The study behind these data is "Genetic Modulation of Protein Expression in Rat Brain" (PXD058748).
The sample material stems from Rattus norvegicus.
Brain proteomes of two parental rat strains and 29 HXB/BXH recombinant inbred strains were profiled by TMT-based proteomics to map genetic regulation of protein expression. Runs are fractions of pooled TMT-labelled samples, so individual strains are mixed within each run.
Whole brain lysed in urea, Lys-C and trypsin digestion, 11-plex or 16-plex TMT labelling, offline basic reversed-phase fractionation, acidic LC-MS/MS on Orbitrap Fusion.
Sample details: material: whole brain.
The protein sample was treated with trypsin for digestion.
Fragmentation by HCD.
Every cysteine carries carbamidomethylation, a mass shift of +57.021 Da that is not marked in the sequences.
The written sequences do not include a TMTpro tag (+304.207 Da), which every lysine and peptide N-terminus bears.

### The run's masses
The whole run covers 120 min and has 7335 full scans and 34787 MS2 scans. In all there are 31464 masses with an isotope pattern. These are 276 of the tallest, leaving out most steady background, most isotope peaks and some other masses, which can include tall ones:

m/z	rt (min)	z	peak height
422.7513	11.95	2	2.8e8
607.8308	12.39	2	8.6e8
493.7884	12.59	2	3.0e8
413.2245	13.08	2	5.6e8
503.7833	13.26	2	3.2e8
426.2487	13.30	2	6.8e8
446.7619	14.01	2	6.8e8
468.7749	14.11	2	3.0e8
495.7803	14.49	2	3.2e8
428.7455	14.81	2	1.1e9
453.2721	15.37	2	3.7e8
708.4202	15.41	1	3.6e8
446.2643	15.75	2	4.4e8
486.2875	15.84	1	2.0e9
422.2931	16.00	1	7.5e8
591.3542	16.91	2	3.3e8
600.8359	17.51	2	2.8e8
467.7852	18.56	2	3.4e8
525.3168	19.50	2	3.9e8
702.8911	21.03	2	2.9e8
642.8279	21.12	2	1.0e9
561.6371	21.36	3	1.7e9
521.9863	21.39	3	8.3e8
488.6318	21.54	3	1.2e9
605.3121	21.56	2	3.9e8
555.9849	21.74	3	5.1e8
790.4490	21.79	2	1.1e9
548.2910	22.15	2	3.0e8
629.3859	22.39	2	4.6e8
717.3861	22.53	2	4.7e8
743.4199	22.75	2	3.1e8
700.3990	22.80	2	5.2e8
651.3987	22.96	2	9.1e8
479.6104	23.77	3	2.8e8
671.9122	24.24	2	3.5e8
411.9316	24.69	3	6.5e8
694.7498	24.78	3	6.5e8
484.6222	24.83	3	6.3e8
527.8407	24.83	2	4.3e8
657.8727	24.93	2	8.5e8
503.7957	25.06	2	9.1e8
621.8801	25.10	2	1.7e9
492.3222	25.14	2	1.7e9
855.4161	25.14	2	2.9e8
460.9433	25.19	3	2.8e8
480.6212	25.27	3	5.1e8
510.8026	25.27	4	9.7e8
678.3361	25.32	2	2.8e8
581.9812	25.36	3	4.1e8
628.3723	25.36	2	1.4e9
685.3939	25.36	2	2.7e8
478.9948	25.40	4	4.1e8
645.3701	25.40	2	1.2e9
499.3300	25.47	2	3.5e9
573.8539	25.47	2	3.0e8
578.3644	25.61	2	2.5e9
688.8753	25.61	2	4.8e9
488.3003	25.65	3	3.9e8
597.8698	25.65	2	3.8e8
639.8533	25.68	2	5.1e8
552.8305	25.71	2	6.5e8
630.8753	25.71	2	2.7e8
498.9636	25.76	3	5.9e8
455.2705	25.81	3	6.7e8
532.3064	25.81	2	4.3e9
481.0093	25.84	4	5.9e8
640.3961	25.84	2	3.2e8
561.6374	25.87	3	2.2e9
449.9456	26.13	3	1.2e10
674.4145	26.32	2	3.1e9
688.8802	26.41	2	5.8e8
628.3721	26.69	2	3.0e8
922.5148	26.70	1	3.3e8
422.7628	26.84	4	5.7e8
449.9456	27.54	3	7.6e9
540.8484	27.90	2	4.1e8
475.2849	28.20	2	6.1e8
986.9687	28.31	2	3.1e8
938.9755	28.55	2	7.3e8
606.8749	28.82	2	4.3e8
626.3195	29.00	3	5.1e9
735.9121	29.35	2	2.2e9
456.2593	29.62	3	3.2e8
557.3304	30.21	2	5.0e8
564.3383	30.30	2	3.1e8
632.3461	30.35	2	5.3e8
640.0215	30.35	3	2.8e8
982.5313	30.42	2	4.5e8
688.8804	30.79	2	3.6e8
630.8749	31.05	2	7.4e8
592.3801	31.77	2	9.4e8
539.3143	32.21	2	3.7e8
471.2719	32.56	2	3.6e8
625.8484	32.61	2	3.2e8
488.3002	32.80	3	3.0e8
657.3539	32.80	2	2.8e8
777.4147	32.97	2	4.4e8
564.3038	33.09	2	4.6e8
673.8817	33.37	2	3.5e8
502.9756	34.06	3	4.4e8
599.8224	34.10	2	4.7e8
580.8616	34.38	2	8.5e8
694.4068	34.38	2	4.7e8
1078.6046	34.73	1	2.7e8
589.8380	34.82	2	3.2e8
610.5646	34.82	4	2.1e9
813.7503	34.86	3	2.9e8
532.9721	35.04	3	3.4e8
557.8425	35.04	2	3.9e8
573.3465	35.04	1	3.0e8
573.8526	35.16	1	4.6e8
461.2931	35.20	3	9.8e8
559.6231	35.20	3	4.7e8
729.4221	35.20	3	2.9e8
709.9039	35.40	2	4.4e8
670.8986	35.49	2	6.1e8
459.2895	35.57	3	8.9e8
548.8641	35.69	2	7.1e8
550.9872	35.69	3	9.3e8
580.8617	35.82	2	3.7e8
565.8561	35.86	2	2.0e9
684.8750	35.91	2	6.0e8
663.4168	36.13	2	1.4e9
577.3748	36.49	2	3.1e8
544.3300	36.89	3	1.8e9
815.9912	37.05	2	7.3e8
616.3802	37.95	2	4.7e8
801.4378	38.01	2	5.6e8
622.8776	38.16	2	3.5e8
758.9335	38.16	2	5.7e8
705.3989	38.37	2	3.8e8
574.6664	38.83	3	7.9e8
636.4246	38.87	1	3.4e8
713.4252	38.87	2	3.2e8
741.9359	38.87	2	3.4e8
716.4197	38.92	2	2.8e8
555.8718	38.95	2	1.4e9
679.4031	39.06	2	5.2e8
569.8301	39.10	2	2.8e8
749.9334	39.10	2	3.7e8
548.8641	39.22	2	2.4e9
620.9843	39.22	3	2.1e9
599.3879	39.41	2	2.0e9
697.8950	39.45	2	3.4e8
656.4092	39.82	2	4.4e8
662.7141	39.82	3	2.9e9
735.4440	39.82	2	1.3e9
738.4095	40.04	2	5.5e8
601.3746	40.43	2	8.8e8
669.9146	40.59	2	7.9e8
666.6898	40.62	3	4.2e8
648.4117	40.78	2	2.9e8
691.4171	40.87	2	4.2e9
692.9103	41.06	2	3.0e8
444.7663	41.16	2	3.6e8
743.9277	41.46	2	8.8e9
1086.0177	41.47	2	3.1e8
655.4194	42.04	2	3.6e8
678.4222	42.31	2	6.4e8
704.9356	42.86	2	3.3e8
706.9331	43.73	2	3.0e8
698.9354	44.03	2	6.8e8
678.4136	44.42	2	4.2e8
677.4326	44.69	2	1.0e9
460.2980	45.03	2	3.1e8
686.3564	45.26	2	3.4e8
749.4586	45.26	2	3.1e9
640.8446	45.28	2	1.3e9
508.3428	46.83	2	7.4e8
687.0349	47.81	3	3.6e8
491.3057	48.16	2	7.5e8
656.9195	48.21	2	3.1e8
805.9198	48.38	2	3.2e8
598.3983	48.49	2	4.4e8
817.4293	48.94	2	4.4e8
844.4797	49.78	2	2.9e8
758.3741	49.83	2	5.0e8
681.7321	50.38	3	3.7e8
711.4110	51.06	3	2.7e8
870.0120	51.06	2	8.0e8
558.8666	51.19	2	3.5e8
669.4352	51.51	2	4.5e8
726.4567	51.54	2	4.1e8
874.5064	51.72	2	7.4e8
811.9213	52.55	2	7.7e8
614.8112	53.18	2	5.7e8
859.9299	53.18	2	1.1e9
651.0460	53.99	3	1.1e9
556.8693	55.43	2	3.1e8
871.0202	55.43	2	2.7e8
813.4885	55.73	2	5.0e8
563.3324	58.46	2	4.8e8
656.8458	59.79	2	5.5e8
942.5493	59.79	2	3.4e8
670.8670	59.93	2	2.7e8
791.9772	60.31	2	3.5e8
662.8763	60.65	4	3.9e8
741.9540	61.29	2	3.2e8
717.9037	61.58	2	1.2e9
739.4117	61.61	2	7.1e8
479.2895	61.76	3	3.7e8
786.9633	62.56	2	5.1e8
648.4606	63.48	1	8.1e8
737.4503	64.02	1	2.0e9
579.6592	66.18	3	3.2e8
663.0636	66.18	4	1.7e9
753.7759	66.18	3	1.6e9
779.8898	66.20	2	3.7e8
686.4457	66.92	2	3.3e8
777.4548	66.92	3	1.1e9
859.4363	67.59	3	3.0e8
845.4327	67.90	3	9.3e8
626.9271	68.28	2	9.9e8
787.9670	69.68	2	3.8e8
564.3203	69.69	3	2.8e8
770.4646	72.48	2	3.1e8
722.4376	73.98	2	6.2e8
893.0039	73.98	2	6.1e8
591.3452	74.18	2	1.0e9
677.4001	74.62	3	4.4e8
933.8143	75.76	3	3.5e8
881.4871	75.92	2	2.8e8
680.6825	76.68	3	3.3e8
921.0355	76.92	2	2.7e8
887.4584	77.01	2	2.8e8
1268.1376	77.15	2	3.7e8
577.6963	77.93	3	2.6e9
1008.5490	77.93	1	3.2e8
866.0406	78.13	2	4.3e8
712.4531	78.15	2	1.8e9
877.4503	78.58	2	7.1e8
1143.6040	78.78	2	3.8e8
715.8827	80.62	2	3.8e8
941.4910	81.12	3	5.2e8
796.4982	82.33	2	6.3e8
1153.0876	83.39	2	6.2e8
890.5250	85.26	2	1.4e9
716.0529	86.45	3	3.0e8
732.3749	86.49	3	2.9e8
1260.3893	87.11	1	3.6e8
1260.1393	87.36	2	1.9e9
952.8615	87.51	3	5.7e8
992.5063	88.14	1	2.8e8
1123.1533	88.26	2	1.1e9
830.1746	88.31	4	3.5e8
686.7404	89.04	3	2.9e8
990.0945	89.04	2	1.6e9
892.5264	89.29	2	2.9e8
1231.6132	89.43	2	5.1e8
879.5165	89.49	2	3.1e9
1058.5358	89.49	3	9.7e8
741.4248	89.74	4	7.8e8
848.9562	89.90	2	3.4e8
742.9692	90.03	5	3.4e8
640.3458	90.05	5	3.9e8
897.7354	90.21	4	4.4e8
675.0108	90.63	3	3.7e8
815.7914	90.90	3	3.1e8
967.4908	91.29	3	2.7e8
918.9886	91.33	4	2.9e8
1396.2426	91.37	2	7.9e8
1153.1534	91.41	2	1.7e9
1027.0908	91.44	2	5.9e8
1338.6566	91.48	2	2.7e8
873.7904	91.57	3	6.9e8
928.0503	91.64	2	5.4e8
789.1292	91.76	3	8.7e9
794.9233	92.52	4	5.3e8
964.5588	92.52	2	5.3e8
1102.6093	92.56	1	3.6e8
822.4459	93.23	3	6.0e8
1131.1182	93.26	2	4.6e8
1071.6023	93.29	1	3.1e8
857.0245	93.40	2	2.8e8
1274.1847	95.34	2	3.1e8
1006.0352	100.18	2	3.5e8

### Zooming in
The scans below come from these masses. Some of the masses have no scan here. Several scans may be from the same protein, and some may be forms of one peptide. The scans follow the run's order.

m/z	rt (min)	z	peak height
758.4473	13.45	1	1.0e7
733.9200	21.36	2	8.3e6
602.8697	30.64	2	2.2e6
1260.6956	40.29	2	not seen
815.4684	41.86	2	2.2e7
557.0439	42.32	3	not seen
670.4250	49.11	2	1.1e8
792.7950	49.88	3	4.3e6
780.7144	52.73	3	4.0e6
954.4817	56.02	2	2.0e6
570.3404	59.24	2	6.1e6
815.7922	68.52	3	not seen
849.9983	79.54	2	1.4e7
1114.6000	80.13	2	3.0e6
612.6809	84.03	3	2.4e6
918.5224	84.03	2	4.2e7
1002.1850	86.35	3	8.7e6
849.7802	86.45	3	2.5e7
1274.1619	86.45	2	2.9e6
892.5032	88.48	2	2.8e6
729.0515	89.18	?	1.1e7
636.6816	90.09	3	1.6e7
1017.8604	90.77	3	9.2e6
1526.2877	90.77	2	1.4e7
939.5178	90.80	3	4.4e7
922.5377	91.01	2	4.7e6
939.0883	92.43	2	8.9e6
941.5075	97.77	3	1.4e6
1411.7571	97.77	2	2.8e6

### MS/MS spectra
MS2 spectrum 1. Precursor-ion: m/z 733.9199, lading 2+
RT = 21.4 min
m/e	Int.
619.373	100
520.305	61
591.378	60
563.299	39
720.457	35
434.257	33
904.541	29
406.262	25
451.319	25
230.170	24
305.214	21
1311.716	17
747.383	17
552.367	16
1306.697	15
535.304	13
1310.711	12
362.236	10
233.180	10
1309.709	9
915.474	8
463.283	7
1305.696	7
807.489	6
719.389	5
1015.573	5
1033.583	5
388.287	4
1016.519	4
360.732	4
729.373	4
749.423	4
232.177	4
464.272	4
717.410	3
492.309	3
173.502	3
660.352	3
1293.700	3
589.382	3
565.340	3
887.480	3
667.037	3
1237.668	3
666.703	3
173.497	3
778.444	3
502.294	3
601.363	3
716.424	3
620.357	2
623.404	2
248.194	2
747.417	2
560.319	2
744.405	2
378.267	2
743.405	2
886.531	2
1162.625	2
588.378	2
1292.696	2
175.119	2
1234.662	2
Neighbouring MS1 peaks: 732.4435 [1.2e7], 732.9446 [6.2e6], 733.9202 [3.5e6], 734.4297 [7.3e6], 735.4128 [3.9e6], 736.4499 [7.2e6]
Identified fragments: whole tag 305.214, y4 2+ 360.732, a1 406.262, b1 434.257, y1 451.319, a2 535.304, y2 552.367, b2 563.299, y3 623.404, b3 660.352, a4 719.389, y4 720.457, b4-H2O 729.373, b4 747.383, y5 807.489, y6-H2O 886.531, a6 887.480, y6 904.541, b6 915.474, y7-H2O 1015.573, b7 1016.519, y7 1033.583
Leading candidate: EEPSPATK
Probability correct: 0.99
Protein: Disks large-associated protein 4 (Dlgap4, P97839)

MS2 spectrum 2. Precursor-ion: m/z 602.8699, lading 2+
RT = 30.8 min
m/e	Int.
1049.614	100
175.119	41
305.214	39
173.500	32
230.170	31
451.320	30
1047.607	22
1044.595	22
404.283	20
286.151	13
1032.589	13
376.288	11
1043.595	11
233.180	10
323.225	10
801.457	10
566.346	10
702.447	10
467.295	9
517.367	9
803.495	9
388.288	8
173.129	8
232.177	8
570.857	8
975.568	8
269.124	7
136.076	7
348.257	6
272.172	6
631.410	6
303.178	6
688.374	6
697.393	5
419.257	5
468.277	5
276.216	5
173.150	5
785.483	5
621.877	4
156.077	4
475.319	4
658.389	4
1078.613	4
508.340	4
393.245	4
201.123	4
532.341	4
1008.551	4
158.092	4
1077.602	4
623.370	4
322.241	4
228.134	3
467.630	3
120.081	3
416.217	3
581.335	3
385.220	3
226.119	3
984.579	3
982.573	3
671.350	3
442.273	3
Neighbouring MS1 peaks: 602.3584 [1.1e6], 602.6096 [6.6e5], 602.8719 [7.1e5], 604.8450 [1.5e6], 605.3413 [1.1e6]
Identified fragments: y1-NH3 158.092, y1 175.119, y2-NH3 286.151, y2 303.178, whole tag 305.214, a1 376.288, y3-NH3 385.220, b1 404.283, b2 517.367, b3 631.410, y6-NH3 671.350, y6 688.374, b4 702.447, b5-H2O 785.483, y7 801.457, b5 803.495
Leading candidate: VLNATVQR
Probability correct: 0.95
Protein: HECT domain E3 ubiquitin protein ligase 4 (Hectd4, A0A8I5ZZM0)

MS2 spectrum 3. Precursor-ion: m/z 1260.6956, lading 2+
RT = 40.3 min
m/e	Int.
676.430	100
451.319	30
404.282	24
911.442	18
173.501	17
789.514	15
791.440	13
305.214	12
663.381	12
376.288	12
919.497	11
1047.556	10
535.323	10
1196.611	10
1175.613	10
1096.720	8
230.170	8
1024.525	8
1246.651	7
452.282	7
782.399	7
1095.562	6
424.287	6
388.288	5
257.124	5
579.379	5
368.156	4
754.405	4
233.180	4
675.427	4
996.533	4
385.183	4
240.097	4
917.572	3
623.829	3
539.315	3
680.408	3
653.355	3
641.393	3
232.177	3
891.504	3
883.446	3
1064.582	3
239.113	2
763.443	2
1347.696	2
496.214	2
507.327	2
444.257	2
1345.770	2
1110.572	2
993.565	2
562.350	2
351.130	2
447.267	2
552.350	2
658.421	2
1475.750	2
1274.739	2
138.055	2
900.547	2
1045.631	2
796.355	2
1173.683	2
Identified fragments: internal QQ 257.124, whole tag 305.214, a1 376.288, internal QQQ 385.183, b1 404.282, y1 451.319, a2 507.327, b2 535.323, y2-NH3 562.350, y2 579.379, y3-H2O 658.421, b3 663.381, y3 676.430, a4 763.443, y4 789.514, b4 791.440, a5 891.504, y5-NH3 900.547, y5 917.572, b5 919.497, y6 1045.631, b6 1047.556, y7 1173.683, b7 1175.613, b8 1246.651, y8 1274.739, y9 1345.770, b9 1347.696, b10 1475.750
Leading candidate: VMQQQQQATQQQLPQK
Probability correct: 0.99
Protein: Splicing factor 3A subunit 1 (Sf3a1, D3ZQM0)

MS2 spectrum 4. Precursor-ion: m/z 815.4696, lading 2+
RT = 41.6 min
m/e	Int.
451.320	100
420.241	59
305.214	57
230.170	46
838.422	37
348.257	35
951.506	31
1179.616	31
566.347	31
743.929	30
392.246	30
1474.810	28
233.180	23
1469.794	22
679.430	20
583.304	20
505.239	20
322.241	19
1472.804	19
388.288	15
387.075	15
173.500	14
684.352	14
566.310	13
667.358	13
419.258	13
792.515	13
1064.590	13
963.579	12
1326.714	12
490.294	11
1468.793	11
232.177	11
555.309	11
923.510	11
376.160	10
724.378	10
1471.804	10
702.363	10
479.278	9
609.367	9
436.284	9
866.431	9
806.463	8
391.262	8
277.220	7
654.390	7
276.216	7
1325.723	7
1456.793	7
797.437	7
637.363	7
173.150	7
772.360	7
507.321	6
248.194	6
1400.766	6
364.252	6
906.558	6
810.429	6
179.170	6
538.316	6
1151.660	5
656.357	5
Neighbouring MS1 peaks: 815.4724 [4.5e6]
Identified fragments: whole tag 305.214, a1 364.252, b1 392.246, y1 451.320, b2 479.278, a3 538.316, b3 566.310, y2 566.347, b4 667.358, y3 679.430, b5 724.378, y4 792.515, p-H2O 2+ 806.463, a6 810.429, b6 838.422, y5 906.558, a7 923.510, b7 951.506, y6 963.579, b8 1064.590, y8 1151.660, b9 1179.616
Leading candidate: SSSTGNLLDK
Probability correct: 0.99
Protein: BAR/IMD domain-containing adapter protein 2 (Baiap2, Q6GMN2)

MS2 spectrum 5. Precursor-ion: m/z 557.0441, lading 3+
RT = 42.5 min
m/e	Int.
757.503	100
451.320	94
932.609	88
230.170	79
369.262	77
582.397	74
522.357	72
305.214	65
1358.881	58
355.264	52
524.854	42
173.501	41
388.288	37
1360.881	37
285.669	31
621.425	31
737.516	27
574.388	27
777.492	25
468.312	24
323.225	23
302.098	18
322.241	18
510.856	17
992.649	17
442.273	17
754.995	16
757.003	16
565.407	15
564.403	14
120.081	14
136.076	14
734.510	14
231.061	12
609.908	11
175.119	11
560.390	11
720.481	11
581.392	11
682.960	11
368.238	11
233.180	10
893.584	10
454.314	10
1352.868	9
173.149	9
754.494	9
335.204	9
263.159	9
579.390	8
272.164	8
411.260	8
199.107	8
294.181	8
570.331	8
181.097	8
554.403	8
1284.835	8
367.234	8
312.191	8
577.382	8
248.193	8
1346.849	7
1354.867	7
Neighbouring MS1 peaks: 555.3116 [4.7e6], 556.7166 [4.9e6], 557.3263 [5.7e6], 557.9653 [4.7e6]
Identified fragments: internal PTL-H2O 294.181, whole tag 305.214, internal PTL 312.191, b1 2+ 369.262, internal PTLV 411.260, y1 451.320, b3 2+ 468.312, y2 522.357, b4 2+ 524.854, b5 2+ 574.388, b6 2+ 609.908, y3 621.425, y4 734.510, b1 737.516, y6 932.609
Leading candidate: KPTLVAK
Probability correct: 0.99
Protein: Pyrroline-5-carboxylate reductase 3 (Pycr3, A0A8I5Y6S6)

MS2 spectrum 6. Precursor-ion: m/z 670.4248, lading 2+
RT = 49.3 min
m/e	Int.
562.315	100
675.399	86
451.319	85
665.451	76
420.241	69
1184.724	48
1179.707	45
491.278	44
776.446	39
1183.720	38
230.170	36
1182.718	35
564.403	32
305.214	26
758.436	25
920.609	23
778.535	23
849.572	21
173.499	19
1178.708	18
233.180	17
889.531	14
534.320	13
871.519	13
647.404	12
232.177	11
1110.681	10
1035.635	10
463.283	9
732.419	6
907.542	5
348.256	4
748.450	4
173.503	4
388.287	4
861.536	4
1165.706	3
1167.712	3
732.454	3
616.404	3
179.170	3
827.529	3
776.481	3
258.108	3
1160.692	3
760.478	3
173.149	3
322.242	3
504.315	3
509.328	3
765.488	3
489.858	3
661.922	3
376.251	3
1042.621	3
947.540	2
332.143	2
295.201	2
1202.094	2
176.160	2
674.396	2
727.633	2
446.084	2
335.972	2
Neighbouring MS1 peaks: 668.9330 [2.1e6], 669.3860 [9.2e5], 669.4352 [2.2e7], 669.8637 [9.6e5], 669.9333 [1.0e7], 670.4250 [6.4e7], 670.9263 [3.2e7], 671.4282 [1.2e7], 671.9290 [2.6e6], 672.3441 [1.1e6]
Identified fragments: whole tag 305.214, b1 420.241, y1 451.319, a2 463.283, b2 491.278, a3 534.320, b3 562.315, y2 564.403, a4 647.404, y3 665.451, b4 675.399, a5 748.450, b5-H2O 758.436, b5 776.446, y4 778.535, y5 849.572, a6 861.536, b6-H2O 871.519, b6 889.531, y6 920.609
Leading candidate: DAAITLK
Probability correct: 0.99
Protein: Rho GTPase activating protein 1 (Arhgap1, A0A0G2JYR5)

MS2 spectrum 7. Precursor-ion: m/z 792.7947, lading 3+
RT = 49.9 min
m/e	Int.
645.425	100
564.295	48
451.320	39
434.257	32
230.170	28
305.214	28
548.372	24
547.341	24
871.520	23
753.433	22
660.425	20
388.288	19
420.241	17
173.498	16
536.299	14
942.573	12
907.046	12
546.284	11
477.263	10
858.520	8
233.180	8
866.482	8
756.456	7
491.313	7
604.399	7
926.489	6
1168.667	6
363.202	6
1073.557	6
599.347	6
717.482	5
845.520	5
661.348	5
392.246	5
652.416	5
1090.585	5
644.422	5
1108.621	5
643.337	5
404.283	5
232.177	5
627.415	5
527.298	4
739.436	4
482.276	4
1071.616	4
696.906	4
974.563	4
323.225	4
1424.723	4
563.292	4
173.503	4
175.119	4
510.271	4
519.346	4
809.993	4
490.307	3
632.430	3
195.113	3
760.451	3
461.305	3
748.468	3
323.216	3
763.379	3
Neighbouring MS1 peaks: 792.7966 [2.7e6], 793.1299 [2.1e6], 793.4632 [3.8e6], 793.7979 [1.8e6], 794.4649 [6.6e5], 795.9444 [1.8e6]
Identified fragments: internal PP 195.113, whole tag 305.214, y3 2+ 323.216, internal PPPA 363.202, a1 392.246, b1 420.241, y1 451.320, b2 477.263, internal PPPAF 510.271, a3 536.299, b3-H2O 546.284, y2 548.372, b3 564.295, y3-H2O 627.415, b4-H2O 643.337, y3 645.425, y6 2+ 652.416, b4 661.348, internal PAFK 748.468, b9 2+ 753.433, y4-H2O 756.456, y9 2+ 809.993, internal PPAFK 845.520, y10 2+ 858.520, b11 2+ 866.482, y5 871.520, y11 2+ 907.046, b7 926.489, internal PPPAFK 942.573, internal PAFKPE 974.563, b8 1073.557
Leading candidate: DGSPPPAFKPEPPK
Probability correct: 0.99
Protein: Tight junction protein 2 (Tjp2, A0ABK0LFN1)

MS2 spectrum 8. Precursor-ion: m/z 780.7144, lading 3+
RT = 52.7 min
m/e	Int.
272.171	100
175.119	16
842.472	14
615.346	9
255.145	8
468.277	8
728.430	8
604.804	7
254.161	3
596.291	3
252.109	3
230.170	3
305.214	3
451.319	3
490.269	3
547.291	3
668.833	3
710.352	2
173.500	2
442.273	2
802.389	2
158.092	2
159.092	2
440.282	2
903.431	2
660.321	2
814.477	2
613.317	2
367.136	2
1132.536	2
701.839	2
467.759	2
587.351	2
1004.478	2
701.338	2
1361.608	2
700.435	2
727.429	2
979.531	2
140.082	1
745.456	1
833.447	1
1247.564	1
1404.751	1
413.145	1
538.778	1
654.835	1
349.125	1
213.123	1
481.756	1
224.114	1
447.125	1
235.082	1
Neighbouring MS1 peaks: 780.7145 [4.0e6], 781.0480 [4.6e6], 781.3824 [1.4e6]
Identified fragments: y1-NH3 158.092, Imm-W 159.092, y1 175.119, internal NH-CO 224.114, internal NH 252.109, y2-H2O 254.161, y2-NH3 255.145, y2 272.171, whole tag 305.214, internal HND 367.136, a1 440.282, b1 468.277, b5-NH3 2+ 481.756, b5 2+ 490.269, b6-NH3 2+ 538.778, b6 2+ 547.291, a2 587.351, b7-NH3 2+ 596.291, b7 2+ 604.804, b2 615.346, b8-NH3 2+ 660.321, b8 2+ 668.833, a3 700.435, y5 701.338, b9-H2O 2+ 710.352, b3 728.430, y6 802.389, a4 814.477, b4 842.472, y7 903.431, b5 979.531, y8 1004.478, y9 1132.536, y10 1247.564, y11 1361.608
Leading candidate: YFLNHNDQTTTWQDPR
Probability correct: 0.99
Protein: Transcriptional coactivator YAP1 (Yap1, Q2EJA0)

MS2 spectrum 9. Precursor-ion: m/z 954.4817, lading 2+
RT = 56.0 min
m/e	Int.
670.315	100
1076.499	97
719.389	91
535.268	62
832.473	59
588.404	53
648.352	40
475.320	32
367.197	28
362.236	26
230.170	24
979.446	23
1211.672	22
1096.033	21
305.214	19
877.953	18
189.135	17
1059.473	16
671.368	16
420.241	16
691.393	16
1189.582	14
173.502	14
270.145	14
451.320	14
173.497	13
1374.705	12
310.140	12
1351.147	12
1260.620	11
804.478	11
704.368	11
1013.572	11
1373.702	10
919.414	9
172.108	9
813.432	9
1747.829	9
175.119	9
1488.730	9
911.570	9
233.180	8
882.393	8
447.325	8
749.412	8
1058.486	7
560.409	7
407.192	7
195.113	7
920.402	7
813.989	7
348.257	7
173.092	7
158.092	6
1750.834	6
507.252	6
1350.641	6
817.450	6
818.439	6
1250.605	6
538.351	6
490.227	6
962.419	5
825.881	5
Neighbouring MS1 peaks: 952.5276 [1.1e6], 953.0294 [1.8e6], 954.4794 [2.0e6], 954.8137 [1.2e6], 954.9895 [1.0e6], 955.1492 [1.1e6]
Identified fragments: y1-NH3 158.092, y1 175.119, internal PP 195.113, whole tag 305.214, internal PPD 310.140, internal PPPD 407.192, b1 420.241, y9 2+ 490.227, y5 507.252, b2 535.268, b3 648.352, y6 670.315, a4 691.393, b4 719.389, a5 804.478, b5 832.473, y8 882.393, y9-NH3 962.419, y9 979.446, y10-H2O 1058.486, y10-NH3 1059.473, y10 1076.499, y11 1189.582, y12 1260.620, y13 1373.702, y13 isotope 1374.705, y14 1488.730
Leading candidate: DDLALPPPDYGTSSR
Probability correct: 0.99
Protein: BAR/IMD domain-containing adapter protein 2 (Baiap2, Q6GMN2)

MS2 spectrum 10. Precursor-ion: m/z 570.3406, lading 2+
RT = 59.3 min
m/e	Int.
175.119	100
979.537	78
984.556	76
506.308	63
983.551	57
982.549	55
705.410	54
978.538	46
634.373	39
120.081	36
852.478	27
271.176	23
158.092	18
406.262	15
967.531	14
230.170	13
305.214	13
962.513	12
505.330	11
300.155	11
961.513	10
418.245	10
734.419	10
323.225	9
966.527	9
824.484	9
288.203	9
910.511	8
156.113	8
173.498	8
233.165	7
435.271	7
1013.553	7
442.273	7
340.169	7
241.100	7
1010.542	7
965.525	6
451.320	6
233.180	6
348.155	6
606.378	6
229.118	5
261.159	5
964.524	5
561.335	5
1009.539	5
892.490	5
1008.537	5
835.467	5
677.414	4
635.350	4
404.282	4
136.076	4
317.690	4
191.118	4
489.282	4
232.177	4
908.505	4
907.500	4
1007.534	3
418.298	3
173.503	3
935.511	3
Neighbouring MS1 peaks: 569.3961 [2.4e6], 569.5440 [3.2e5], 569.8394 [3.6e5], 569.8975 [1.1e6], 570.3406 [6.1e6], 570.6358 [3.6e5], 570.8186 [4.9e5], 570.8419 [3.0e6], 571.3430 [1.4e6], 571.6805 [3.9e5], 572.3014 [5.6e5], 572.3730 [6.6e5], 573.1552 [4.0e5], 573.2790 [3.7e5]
Identified fragments: Imm-F 120.081, y1-NH3 158.092, y1 175.119, internal VE 229.118, internal FL-CO 233.165, internal FL 261.159, y2-NH3 271.176, y2 288.203, internal VEA 300.155, whole tag 305.214, internal EAF 348.155, b1 406.262, y3-NH3 418.245, y3 435.271, y4-NH3 489.282, b2 505.330, y4 506.308, p-H2O 2+ 561.335, a3 606.378, b3 634.373, y5 635.350, a4 677.414, b4 705.410, y6 734.419, a5 824.484, b5 852.478
Leading candidate: TVEAFLR
Probability correct: 0.99
Protein: Translation initiation factor eIF2B subunit beta (Eif2b2, Q62818)

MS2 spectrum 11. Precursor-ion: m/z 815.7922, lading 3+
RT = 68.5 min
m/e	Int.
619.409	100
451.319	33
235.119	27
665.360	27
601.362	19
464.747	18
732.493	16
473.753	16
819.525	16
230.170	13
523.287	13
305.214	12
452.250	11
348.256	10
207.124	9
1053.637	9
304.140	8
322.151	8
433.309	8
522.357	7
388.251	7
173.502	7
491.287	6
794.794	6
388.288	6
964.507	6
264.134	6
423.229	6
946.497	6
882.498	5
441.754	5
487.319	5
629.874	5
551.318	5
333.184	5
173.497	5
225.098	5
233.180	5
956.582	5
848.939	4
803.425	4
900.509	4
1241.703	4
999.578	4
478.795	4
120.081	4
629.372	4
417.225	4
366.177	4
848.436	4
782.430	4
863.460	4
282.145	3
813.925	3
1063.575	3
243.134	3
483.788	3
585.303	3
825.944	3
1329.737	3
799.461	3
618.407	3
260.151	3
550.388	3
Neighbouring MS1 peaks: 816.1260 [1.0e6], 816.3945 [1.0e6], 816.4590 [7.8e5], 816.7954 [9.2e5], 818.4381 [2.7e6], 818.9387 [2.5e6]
Identified fragments: internal PH-CO 207.124, internal HS 225.098, internal PH 235.119, internal LE 243.134, internal SPH-H2O 304.140, whole tag 305.214, internal SPH 322.151, y1-H2O 433.309, y1 451.319, b1 452.250, y6 2+ 478.795, b2-CH4SO 487.319, y2 522.357, b2 551.318, b3-CH4SO 601.362, y3 619.409, b3 665.360, y4 732.493, b5-CH4SO 799.461, b12 2+ 813.925, y5 819.525, b13-H2O 2+ 848.436, b13-H2O 2+ isotope 848.939, b5 863.460, y14-NH3 2+ 882.498, b6-CH4SO 900.509, b6-H2O 946.497, y6 956.582, b6 964.507, b7-CH4SO 999.578, y7 1053.637, b7 1063.575, b9-CH4SO 1241.703
Leading candidate: M[Oxidation]VNPTTVLESPHSLPAK
Probability correct: 0.99
Protein: E3 ubiquitin-protein ligase HUWE1 (Huwe1, P51593)

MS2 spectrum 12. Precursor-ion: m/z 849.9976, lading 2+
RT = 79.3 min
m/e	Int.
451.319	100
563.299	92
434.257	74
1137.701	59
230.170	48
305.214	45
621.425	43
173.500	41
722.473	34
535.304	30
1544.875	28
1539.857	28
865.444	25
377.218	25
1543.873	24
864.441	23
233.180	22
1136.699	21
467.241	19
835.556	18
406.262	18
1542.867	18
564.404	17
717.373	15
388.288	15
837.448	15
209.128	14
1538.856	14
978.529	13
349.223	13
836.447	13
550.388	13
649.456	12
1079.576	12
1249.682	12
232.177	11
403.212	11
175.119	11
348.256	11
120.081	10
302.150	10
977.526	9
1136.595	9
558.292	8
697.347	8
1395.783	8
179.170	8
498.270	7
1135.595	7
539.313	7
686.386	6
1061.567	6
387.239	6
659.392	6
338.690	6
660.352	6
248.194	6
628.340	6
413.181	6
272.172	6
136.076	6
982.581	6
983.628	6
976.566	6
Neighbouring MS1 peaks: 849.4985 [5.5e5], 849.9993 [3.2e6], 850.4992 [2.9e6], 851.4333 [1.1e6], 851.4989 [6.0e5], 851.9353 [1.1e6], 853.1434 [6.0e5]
Identified fragments: Imm-F 120.081, internal PGF 302.150, whole tag 305.214, a1 406.262, b1 434.257, y1 451.319, a2 535.304, b2 563.299, y2 564.404, y3 621.425, b3 660.352, b4 717.373, y4 722.473, y5 835.556, a5 836.447, b5 864.441, b5 isotope 865.444, b6 977.526, b8 1135.595, b8 isotope 1136.595, y8 1136.699
Leading candidate: EEPGFLTGLK
Probability correct: 0.99
Protein: HECT domain E3 ubiquitin protein ligase 4 (Hectd4, A0A8I5ZZM0)

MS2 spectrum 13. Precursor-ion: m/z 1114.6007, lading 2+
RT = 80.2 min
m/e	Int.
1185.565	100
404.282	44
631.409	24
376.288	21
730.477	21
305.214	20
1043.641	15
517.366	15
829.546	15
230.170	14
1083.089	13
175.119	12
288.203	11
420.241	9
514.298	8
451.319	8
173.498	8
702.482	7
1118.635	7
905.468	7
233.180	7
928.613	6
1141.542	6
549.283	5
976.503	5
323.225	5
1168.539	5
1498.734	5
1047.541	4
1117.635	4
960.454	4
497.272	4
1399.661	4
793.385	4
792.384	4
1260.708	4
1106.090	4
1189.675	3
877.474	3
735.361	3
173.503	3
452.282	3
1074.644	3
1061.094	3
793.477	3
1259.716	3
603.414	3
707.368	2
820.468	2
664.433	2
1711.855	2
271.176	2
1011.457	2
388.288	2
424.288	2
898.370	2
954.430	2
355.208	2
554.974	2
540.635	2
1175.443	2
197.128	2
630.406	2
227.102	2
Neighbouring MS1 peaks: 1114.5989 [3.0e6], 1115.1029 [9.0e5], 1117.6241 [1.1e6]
Identified fragments: y1 175.119, internal PE 227.102, y2-NH3 271.176, y2 288.203, whole tag 305.214, a1 376.288, b1 404.282, y4-NH3 497.272, y4 514.298, b2 517.366, a3 603.414, b3 631.409, a4 702.482, b4 730.477, b5 829.546, b6 928.613, y8 960.454, b7 1043.641, p-NH3 2+ 1106.090, y10-NH3 1168.539, y10 1185.565, y12 1399.661, y13 1498.734, y15 1711.855
Leading candidate: VLNVVVDPQGQCTPEIR
Probability correct: 0.99
Protein: Receptor-type tyrosine-protein phosphatase R (Ptprr, O08617)

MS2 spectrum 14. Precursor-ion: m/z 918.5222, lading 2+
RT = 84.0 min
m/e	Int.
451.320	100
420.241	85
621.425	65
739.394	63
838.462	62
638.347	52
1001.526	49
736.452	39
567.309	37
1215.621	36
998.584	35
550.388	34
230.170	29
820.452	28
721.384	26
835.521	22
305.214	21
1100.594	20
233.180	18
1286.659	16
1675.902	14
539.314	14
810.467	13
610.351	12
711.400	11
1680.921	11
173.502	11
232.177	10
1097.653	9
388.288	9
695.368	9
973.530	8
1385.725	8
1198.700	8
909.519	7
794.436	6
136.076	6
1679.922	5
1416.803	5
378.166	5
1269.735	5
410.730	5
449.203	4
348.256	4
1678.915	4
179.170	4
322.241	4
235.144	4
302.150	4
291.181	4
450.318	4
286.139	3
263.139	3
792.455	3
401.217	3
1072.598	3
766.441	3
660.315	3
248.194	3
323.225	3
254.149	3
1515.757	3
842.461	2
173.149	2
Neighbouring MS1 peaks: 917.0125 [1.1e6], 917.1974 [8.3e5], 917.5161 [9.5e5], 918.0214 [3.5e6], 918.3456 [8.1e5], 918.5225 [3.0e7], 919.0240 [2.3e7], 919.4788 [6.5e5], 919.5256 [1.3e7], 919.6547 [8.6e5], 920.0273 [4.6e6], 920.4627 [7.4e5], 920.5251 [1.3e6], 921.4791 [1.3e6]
Identified fragments: Imm-Y 136.076, internal VY-CO 235.144, internal VY 263.139, internal VDA 286.139, whole tag 305.214, internal YVD 378.166, b1 420.241, internal YVDA 449.203, y1 451.320, a2 539.314, y2 550.388, b2 567.309, a3 610.351, y3 621.425, b3 638.347, a4 711.400, b4-H2O 721.384, y4 736.452, b4 739.394, a5 810.467, b5-H2O 820.452, y5 835.521, b5 838.462, p-H2O 2+ 909.519, a6 973.530, y6 998.584, b6 1001.526, a7 1072.598, y7 1097.653, b7 1100.594, y8 1198.700, b8 1215.621, y9 1269.735, b9 1286.659, b10 1385.725, y10 1416.803
Leading candidate: DFATVYVDAVK
Probability correct: 0.99
Protein: Apolipoprotein A-I (Apoa1, P04639)

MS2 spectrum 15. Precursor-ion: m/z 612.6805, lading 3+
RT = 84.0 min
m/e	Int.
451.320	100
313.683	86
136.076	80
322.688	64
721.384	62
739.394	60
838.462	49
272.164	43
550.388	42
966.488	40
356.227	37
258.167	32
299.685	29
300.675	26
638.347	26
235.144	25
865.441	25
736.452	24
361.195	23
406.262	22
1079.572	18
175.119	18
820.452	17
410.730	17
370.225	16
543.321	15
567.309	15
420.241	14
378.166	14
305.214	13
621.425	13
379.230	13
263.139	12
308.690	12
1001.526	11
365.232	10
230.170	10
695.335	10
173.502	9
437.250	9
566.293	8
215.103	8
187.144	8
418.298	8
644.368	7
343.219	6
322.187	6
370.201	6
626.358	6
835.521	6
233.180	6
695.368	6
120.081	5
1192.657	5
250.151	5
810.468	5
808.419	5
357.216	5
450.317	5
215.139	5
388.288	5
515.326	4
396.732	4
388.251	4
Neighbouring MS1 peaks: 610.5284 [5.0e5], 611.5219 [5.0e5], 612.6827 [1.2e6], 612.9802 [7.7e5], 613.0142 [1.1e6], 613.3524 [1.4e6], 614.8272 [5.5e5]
Same neutral mass as scan 14, in a different charge state and at about the same time. Recurring here: scan 14's b4, b5, b6, y1, y2, y3, y4 and y5.
Identified fragments: Imm-F 120.081, Imm-Y 136.076, internal VD 215.103, internal VY-CO 235.144, internal VY 263.139, whole tag 305.214, internal YVD 378.166, b1 420.241, y1 451.320, y2 550.388, b2 567.309, y3 621.425, b3 638.347, b4-H2O 721.384, y4 736.452, b4 739.394, a5 810.468, b5-H2O 820.452, y5 835.521, b5 838.462, b6 1001.526
Leading candidate: DFATVYVDAVK
Probability correct: 0.90
Protein: Apolipoprotein A-I (Apoa1, P04639)

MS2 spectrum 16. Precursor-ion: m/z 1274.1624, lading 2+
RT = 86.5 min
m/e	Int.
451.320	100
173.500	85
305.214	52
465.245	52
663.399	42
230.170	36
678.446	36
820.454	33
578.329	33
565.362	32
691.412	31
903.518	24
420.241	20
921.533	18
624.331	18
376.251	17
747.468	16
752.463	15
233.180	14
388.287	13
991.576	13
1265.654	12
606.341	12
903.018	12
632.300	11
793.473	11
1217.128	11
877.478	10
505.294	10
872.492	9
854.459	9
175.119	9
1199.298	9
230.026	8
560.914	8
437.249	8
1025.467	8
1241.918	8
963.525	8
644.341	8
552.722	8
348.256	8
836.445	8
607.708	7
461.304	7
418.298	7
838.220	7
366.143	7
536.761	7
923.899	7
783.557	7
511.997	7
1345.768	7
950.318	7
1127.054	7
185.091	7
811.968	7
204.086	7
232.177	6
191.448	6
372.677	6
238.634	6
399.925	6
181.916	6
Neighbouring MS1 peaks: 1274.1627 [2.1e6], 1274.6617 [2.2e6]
Identified fragments: whole tag 305.214, a1 437.249, y1 451.320, b1 465.245, y2 565.362, b2 578.329, y3 678.446, b3 691.412, y4 793.473, b4 820.454, b5 877.478, y5-H2O 903.518, y5 921.533, p-NH3 2+ 1265.654
Leading candidate: CILEGNNCTFIQDINK
Probability correct: 0.99
Protein: Mitochondrial poly(A) polymerase (Mtpap, D3ZPN5)

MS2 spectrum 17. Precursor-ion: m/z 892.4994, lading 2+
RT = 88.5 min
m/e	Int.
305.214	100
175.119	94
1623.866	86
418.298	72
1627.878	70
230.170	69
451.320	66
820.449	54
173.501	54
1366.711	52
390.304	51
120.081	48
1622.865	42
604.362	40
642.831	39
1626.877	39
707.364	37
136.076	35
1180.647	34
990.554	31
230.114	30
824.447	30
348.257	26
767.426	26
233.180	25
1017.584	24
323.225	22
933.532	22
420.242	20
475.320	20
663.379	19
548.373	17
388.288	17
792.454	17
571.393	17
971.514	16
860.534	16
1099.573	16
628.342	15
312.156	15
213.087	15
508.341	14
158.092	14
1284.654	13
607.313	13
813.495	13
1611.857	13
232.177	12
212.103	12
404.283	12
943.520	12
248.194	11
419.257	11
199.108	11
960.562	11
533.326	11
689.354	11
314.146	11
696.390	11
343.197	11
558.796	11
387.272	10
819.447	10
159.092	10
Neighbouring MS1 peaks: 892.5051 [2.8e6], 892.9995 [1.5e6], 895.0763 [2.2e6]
Identified fragments: Imm-F 120.081, Imm-Y 136.076, y1-NH3 158.092, y1 175.119, whole tag 305.214, internal QNA 314.146, y3 387.272, a1 390.304, b1 418.298, b2 475.320, y5 571.393, b3 604.362, b4 767.426, y7 813.495, b5 824.447, a6 943.520, y8 960.562, b6 971.514, y9 1017.584, b7 1099.573, y10 1180.647, b9 1284.654, y12 1366.711
Leading candidate: LGEYGFQNAILVR
Probability correct: 0.85
Alternative assignments: LGEYGFQNALIVR [0.15]
Protein: a variant or close relative of Albumin (Alb, P02770)

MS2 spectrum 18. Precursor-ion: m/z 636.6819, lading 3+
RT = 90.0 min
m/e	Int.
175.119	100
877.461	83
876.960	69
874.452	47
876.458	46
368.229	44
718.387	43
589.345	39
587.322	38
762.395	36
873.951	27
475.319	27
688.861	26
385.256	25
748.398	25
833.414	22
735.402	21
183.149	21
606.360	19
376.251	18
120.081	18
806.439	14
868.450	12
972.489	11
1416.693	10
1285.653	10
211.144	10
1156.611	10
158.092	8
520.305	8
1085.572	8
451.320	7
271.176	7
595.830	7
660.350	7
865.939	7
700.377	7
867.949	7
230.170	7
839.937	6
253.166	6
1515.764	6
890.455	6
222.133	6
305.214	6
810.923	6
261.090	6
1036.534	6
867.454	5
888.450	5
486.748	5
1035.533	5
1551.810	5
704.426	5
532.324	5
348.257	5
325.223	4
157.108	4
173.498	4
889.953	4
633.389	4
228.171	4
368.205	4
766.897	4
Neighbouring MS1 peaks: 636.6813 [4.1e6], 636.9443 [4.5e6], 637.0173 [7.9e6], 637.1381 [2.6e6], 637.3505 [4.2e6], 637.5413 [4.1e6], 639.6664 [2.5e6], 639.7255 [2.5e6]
Identified fragments: Imm-F 120.081, y1-H2O 157.108, y1-NH3 158.092, y1 175.119, internal PI-CO 183.149, internal PI 211.144, internal ME 261.090, y2-NH3 271.176, whole tag 305.214, a1 348.257, y3-NH3 368.229, b1 376.251, y3 385.256, b2 475.319, y8-NH3 2+ 486.748, y4 532.324, y10 2+ 587.322, y5 589.345, b8 2+ 595.830, b3 606.360, b9 2+ 660.350, b10 2+ 688.861, y6-H2O 700.377, y6 718.387, b4 735.402, b11 2+ 762.395, y13 2+ 766.897, b5 806.439, b12 2+ 810.923, y7 833.414, y8-NH3 972.489, y9-NH3 1085.572, y10-NH3 1156.611, y11-NH3 1285.653, y12-NH3 1416.693, y13-NH3 1515.764
Leading candidate: AVMEALRDEGFPIR
Probability correct: 0.99
Protein: Leucine-rich PPR motif-containing protein, mitochondrial (Lrpprc, Q5SGE0)

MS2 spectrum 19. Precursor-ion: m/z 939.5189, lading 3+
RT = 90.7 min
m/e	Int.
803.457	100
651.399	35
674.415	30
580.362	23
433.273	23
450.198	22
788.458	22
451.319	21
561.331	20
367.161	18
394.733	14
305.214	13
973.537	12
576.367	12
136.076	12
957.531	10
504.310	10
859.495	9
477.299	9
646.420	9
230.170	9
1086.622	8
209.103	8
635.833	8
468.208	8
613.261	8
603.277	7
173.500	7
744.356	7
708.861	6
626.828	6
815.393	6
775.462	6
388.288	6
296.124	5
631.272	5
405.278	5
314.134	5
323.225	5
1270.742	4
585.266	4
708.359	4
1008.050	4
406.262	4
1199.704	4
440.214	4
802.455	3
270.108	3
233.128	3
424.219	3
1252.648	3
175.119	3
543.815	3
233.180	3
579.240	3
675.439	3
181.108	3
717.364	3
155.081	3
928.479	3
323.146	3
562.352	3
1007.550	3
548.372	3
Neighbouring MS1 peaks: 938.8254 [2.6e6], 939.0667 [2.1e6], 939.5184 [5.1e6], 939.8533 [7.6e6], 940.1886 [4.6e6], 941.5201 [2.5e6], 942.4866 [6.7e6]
Identified fragments: Imm-Y 136.076, internal PG 155.081, internal AH-CO 181.108, internal AH 209.103, internal GPD 270.108, internal PDT-H2O 296.124, whole tag 305.214, internal PDT 314.134, internal NAH 323.146, internal PGPD 367.161, y4 2+ 394.733, a1 405.278, b1 433.273, y1 451.319, internal PGPDT 468.208, b2 504.310, y7 2+ 543.815, b3 561.331, y2-H2O 562.352, y2 580.362, internal PGPDTY 631.272, a4 646.420, y3 651.399, b4 674.415, a5 775.462, y4 788.458, b5 803.457, y5 859.495, b7 957.531, y6 973.537, y16 2+ 1007.550, y16 2+ isotope 1008.050, y7 1086.622, y8 1199.704, b10-H2O 1252.648, y9 1270.742
Leading candidate: QAGIEPGPDTYLALLNAHAEK
Probability correct: 0.99
Protein: Leucine-rich PPR motif-containing protein, mitochondrial (Lrpprc, Q5SGE0)

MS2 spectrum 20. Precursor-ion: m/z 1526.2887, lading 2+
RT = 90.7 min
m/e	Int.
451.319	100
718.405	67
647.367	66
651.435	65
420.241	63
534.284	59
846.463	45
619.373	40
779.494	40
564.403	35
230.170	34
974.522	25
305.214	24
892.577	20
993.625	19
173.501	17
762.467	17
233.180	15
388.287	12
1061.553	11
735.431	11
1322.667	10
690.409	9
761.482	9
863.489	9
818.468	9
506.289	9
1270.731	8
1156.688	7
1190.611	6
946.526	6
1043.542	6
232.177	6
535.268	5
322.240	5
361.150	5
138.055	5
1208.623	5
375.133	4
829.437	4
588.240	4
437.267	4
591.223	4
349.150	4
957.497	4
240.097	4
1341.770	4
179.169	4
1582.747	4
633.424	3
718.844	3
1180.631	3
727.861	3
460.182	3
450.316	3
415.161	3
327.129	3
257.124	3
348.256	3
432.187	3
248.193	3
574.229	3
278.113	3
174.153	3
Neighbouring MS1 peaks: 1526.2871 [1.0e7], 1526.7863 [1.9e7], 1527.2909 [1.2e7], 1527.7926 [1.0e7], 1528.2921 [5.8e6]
Identified fragments: internal QQ 257.124, internal NY 278.113, whole tag 305.214, internal SFN 349.150, internal NME 375.133, b1 420.241, y1 451.319, internal MEQA 460.182, a2 506.289, b2 534.284, y2 564.403, a3 619.373, y3-H2O 633.424, b3 647.367, y3 651.435, a4 690.409, b4 718.405, y4-H2O 761.482, y4-NH3 762.467, y4 779.494, a5 818.468, b5-NH3 829.437, b5 846.463, y5 892.577, a6 946.526, b6-NH3 957.497, b6 974.522, y6 993.625, b7-H2O 1043.542, b7 1061.553, y7 1156.688, a8 1180.631, b8-H2O 1190.611, b8 1208.623, y8 1270.731, b9 1322.667, y9 1341.770, b11 1582.747
Leading candidate: DNLAQQSFNMEQANYTIQSLK
Probability correct: 0.99
Protein: Charged multivesicular body protein 5 (Chmp5, Q4QQV8)

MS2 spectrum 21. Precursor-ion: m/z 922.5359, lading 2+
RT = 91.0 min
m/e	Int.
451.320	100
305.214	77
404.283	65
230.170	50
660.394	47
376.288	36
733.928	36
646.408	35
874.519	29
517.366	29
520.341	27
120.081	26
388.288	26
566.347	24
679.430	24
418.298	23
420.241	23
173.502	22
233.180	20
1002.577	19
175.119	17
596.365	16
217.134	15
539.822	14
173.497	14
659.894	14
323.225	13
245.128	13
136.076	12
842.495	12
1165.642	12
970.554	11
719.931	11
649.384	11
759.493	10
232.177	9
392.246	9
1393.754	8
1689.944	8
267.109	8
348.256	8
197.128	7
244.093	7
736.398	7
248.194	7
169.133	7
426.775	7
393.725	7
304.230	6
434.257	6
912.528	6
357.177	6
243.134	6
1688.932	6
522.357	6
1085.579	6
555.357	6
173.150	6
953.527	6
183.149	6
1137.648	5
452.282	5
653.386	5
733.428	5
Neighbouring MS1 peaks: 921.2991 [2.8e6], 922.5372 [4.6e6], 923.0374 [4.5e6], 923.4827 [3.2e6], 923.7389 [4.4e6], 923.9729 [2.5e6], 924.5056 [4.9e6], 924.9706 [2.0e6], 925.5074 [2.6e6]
Identified fragments: Imm-Y 136.076, whole tag 305.214, internal LDQ 357.177, a1 376.288, b1 404.283, y1 451.320, b2 517.366, y2 566.347, b3 646.408, y3 679.430, b4 759.493, y4 842.495, b5 874.519, y5-NH3 953.527, y5 970.554, b6 1002.577, y6 1085.579, a7 1137.648, b7 1165.642, b9 1393.754
Leading candidate: VIELDQYLDK
Probability correct: 0.99
Protein: Ectonucleotide pyrophosphatase/phosphodiesterase family member 5 (Enpp5, P84039)

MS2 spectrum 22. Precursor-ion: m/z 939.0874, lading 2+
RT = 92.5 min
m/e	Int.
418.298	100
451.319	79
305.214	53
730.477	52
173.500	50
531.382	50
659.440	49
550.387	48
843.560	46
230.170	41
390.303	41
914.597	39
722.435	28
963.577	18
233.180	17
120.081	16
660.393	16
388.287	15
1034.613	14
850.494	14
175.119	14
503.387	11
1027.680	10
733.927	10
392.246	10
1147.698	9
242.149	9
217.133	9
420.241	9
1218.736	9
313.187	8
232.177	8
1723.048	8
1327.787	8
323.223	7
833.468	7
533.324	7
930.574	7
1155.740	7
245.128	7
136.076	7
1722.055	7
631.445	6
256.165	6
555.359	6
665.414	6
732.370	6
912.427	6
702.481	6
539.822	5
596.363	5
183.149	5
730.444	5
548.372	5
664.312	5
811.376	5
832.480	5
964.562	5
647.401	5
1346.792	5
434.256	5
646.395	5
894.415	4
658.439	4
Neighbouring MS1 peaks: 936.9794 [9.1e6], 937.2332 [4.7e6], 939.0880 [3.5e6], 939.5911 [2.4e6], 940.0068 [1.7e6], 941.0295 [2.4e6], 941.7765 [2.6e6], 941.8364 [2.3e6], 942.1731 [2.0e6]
Identified fragments: internal IQ 242.149, internal ALA 256.165, whole tag 305.214, internal IQA 313.187, a1 390.303, b1 418.298, y1 451.319, a2 503.387, b2 531.382, y2 550.387, a3 631.445, y3-H2O 647.401, b3 659.440, y3 665.414, a4 702.481, y4 722.435, y11 2+ 730.444, b4 730.477, y5-H2O 832.480, y5-NH3 833.468, b5 843.560, y5 850.494, b6 914.597, p-NH3 2+ 930.574, y6 963.577, b7 1027.680, y7 1034.613, y8 1147.698, b8 1155.740, y9 1218.736, b10 1327.787, y10 1346.792
Leading candidate: LIQALALQGDVK
Probability correct: 0.99
Protein: Leucine-rich PPR motif-containing protein, mitochondrial (Lrpprc, Q5SGE0)

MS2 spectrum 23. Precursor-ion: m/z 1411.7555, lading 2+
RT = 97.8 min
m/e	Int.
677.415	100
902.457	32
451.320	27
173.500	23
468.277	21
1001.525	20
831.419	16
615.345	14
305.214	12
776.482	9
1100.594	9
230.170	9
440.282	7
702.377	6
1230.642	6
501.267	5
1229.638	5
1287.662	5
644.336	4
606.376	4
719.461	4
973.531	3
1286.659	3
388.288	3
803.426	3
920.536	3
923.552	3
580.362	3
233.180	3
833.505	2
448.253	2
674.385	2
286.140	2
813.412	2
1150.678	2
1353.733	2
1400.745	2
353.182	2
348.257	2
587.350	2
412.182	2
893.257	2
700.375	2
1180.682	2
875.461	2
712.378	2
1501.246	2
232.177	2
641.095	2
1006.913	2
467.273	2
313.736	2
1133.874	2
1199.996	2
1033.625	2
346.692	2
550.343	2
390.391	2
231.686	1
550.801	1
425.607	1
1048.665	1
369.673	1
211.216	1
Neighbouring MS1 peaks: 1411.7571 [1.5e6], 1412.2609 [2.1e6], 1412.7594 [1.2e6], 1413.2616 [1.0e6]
Identified fragments: internal VEG 286.140, whole tag 305.214, a1 440.282, y1 451.320, b1 468.277, y2 580.362, a2 587.350, b2 615.345, a3 674.385, y3 677.415, b3 702.377, y4 776.482, a4 803.426, b4-H2O 813.412, b4 831.419, b5 902.457, y5 923.552, a6 973.531, b6 1001.525, b7 1100.594, y8 1150.678, b8 1229.638, b8 isotope 1230.642, b9 1286.659, b9 isotope 1287.662
Leading candidate: YFSEAVVEGLASDGGLFVPEK
Probability correct: 0.99
Protein: Threonine synthase-like 1 (Thnsl1, E9PTK4)

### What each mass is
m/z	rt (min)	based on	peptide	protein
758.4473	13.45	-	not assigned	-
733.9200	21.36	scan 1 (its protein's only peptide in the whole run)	EEPSPATK	Dlgap4 (rests on one peptide)
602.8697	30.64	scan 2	VLNATVQR	Hectd4
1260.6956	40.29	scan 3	VMQQQQQATQQQLPQK	Sf3a1
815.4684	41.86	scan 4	SSSTGNLLDK	Baiap2
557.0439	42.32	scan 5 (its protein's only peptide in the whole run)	KPTLVAK	Pycr3 (rests on one peptide)
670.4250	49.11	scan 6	DAAITLK	Arhgap1
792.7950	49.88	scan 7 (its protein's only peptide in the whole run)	DGSPPPAFKPEPPK	Tjp2 (rests on one peptide)
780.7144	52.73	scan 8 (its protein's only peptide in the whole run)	YFLNHNDQTTTWQDPR	Yap1 (rests on one peptide)
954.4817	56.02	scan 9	DDLALPPPDYGTSSR	Baiap2
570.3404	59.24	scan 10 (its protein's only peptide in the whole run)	TVEAFLR	Eif2b2 (rests on one peptide)
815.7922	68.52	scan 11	M[Oxidation]VNPTTVLESPHSLPAK	Huwe1
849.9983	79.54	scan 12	EEPGFLTGLK	Hectd4
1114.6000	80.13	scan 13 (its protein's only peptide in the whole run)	VLNVVVDPQGQCTPEIR	Ptprr (rests on one peptide)
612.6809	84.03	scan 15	DFATVYVDAVK	Apoa1
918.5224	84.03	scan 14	DFATVYVDAVK	Apoa1
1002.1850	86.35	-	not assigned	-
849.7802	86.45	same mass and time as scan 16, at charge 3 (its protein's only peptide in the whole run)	CILEGNNCTFIQDINK	Mtpap (rests on one peptide)
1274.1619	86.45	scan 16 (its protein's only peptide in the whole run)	CILEGNNCTFIQDINK	Mtpap (rests on one peptide)
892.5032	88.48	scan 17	LGEYGFQNAILVR	a variant or close relative of Alb
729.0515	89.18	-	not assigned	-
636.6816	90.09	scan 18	AVMEALRDEGFPIR	Lrpprc
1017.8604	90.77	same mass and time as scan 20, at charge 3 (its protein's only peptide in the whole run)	DNLAQQSFNMEQANYTIQSLK	Chmp5 (rests on one peptide)
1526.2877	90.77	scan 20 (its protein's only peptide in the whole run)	DNLAQQSFNMEQANYTIQSLK	Chmp5 (rests on one peptide)
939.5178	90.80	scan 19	QAGIEPGPDTYLALLNAHAEK	Lrpprc
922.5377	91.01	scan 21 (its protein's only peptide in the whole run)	VIELDQYLDK	Enpp5 (rests on one peptide)
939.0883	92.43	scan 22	LIQALALQGDVK	Lrpprc
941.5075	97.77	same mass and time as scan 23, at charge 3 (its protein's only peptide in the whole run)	YFSEAVVEGLASDGGLFVPEK	Thnsl1 (rests on one peptide)
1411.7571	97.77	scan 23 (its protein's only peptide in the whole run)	YFSEAVVEGLASDGGLFVPEK	Thnsl1 (rests on one peptide)

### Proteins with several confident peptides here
- Scans 2 and 12: 2 peptides of HECT domain E3 ubiquitin protein ligase 4 (Hectd4, A0A8I5ZZM0). These scans cover residues 1133-1142 and 4081-4088 of its 4506 residues.
- Scans 4 and 9: 2 peptides of BAR/IMD domain-containing adapter protein 2 (Baiap2, Q6GMN2). These scans cover residues 453-477 of its 535 residues.
- Scans 18, 19 and 22: 3 peptides of Leucine-rich PPR motif-containing protein, mitochondrial (Lrpprc, Q5SGE0). These scans cover residues 259-279, 424-437 and 1144-1155 of its 1392 residues.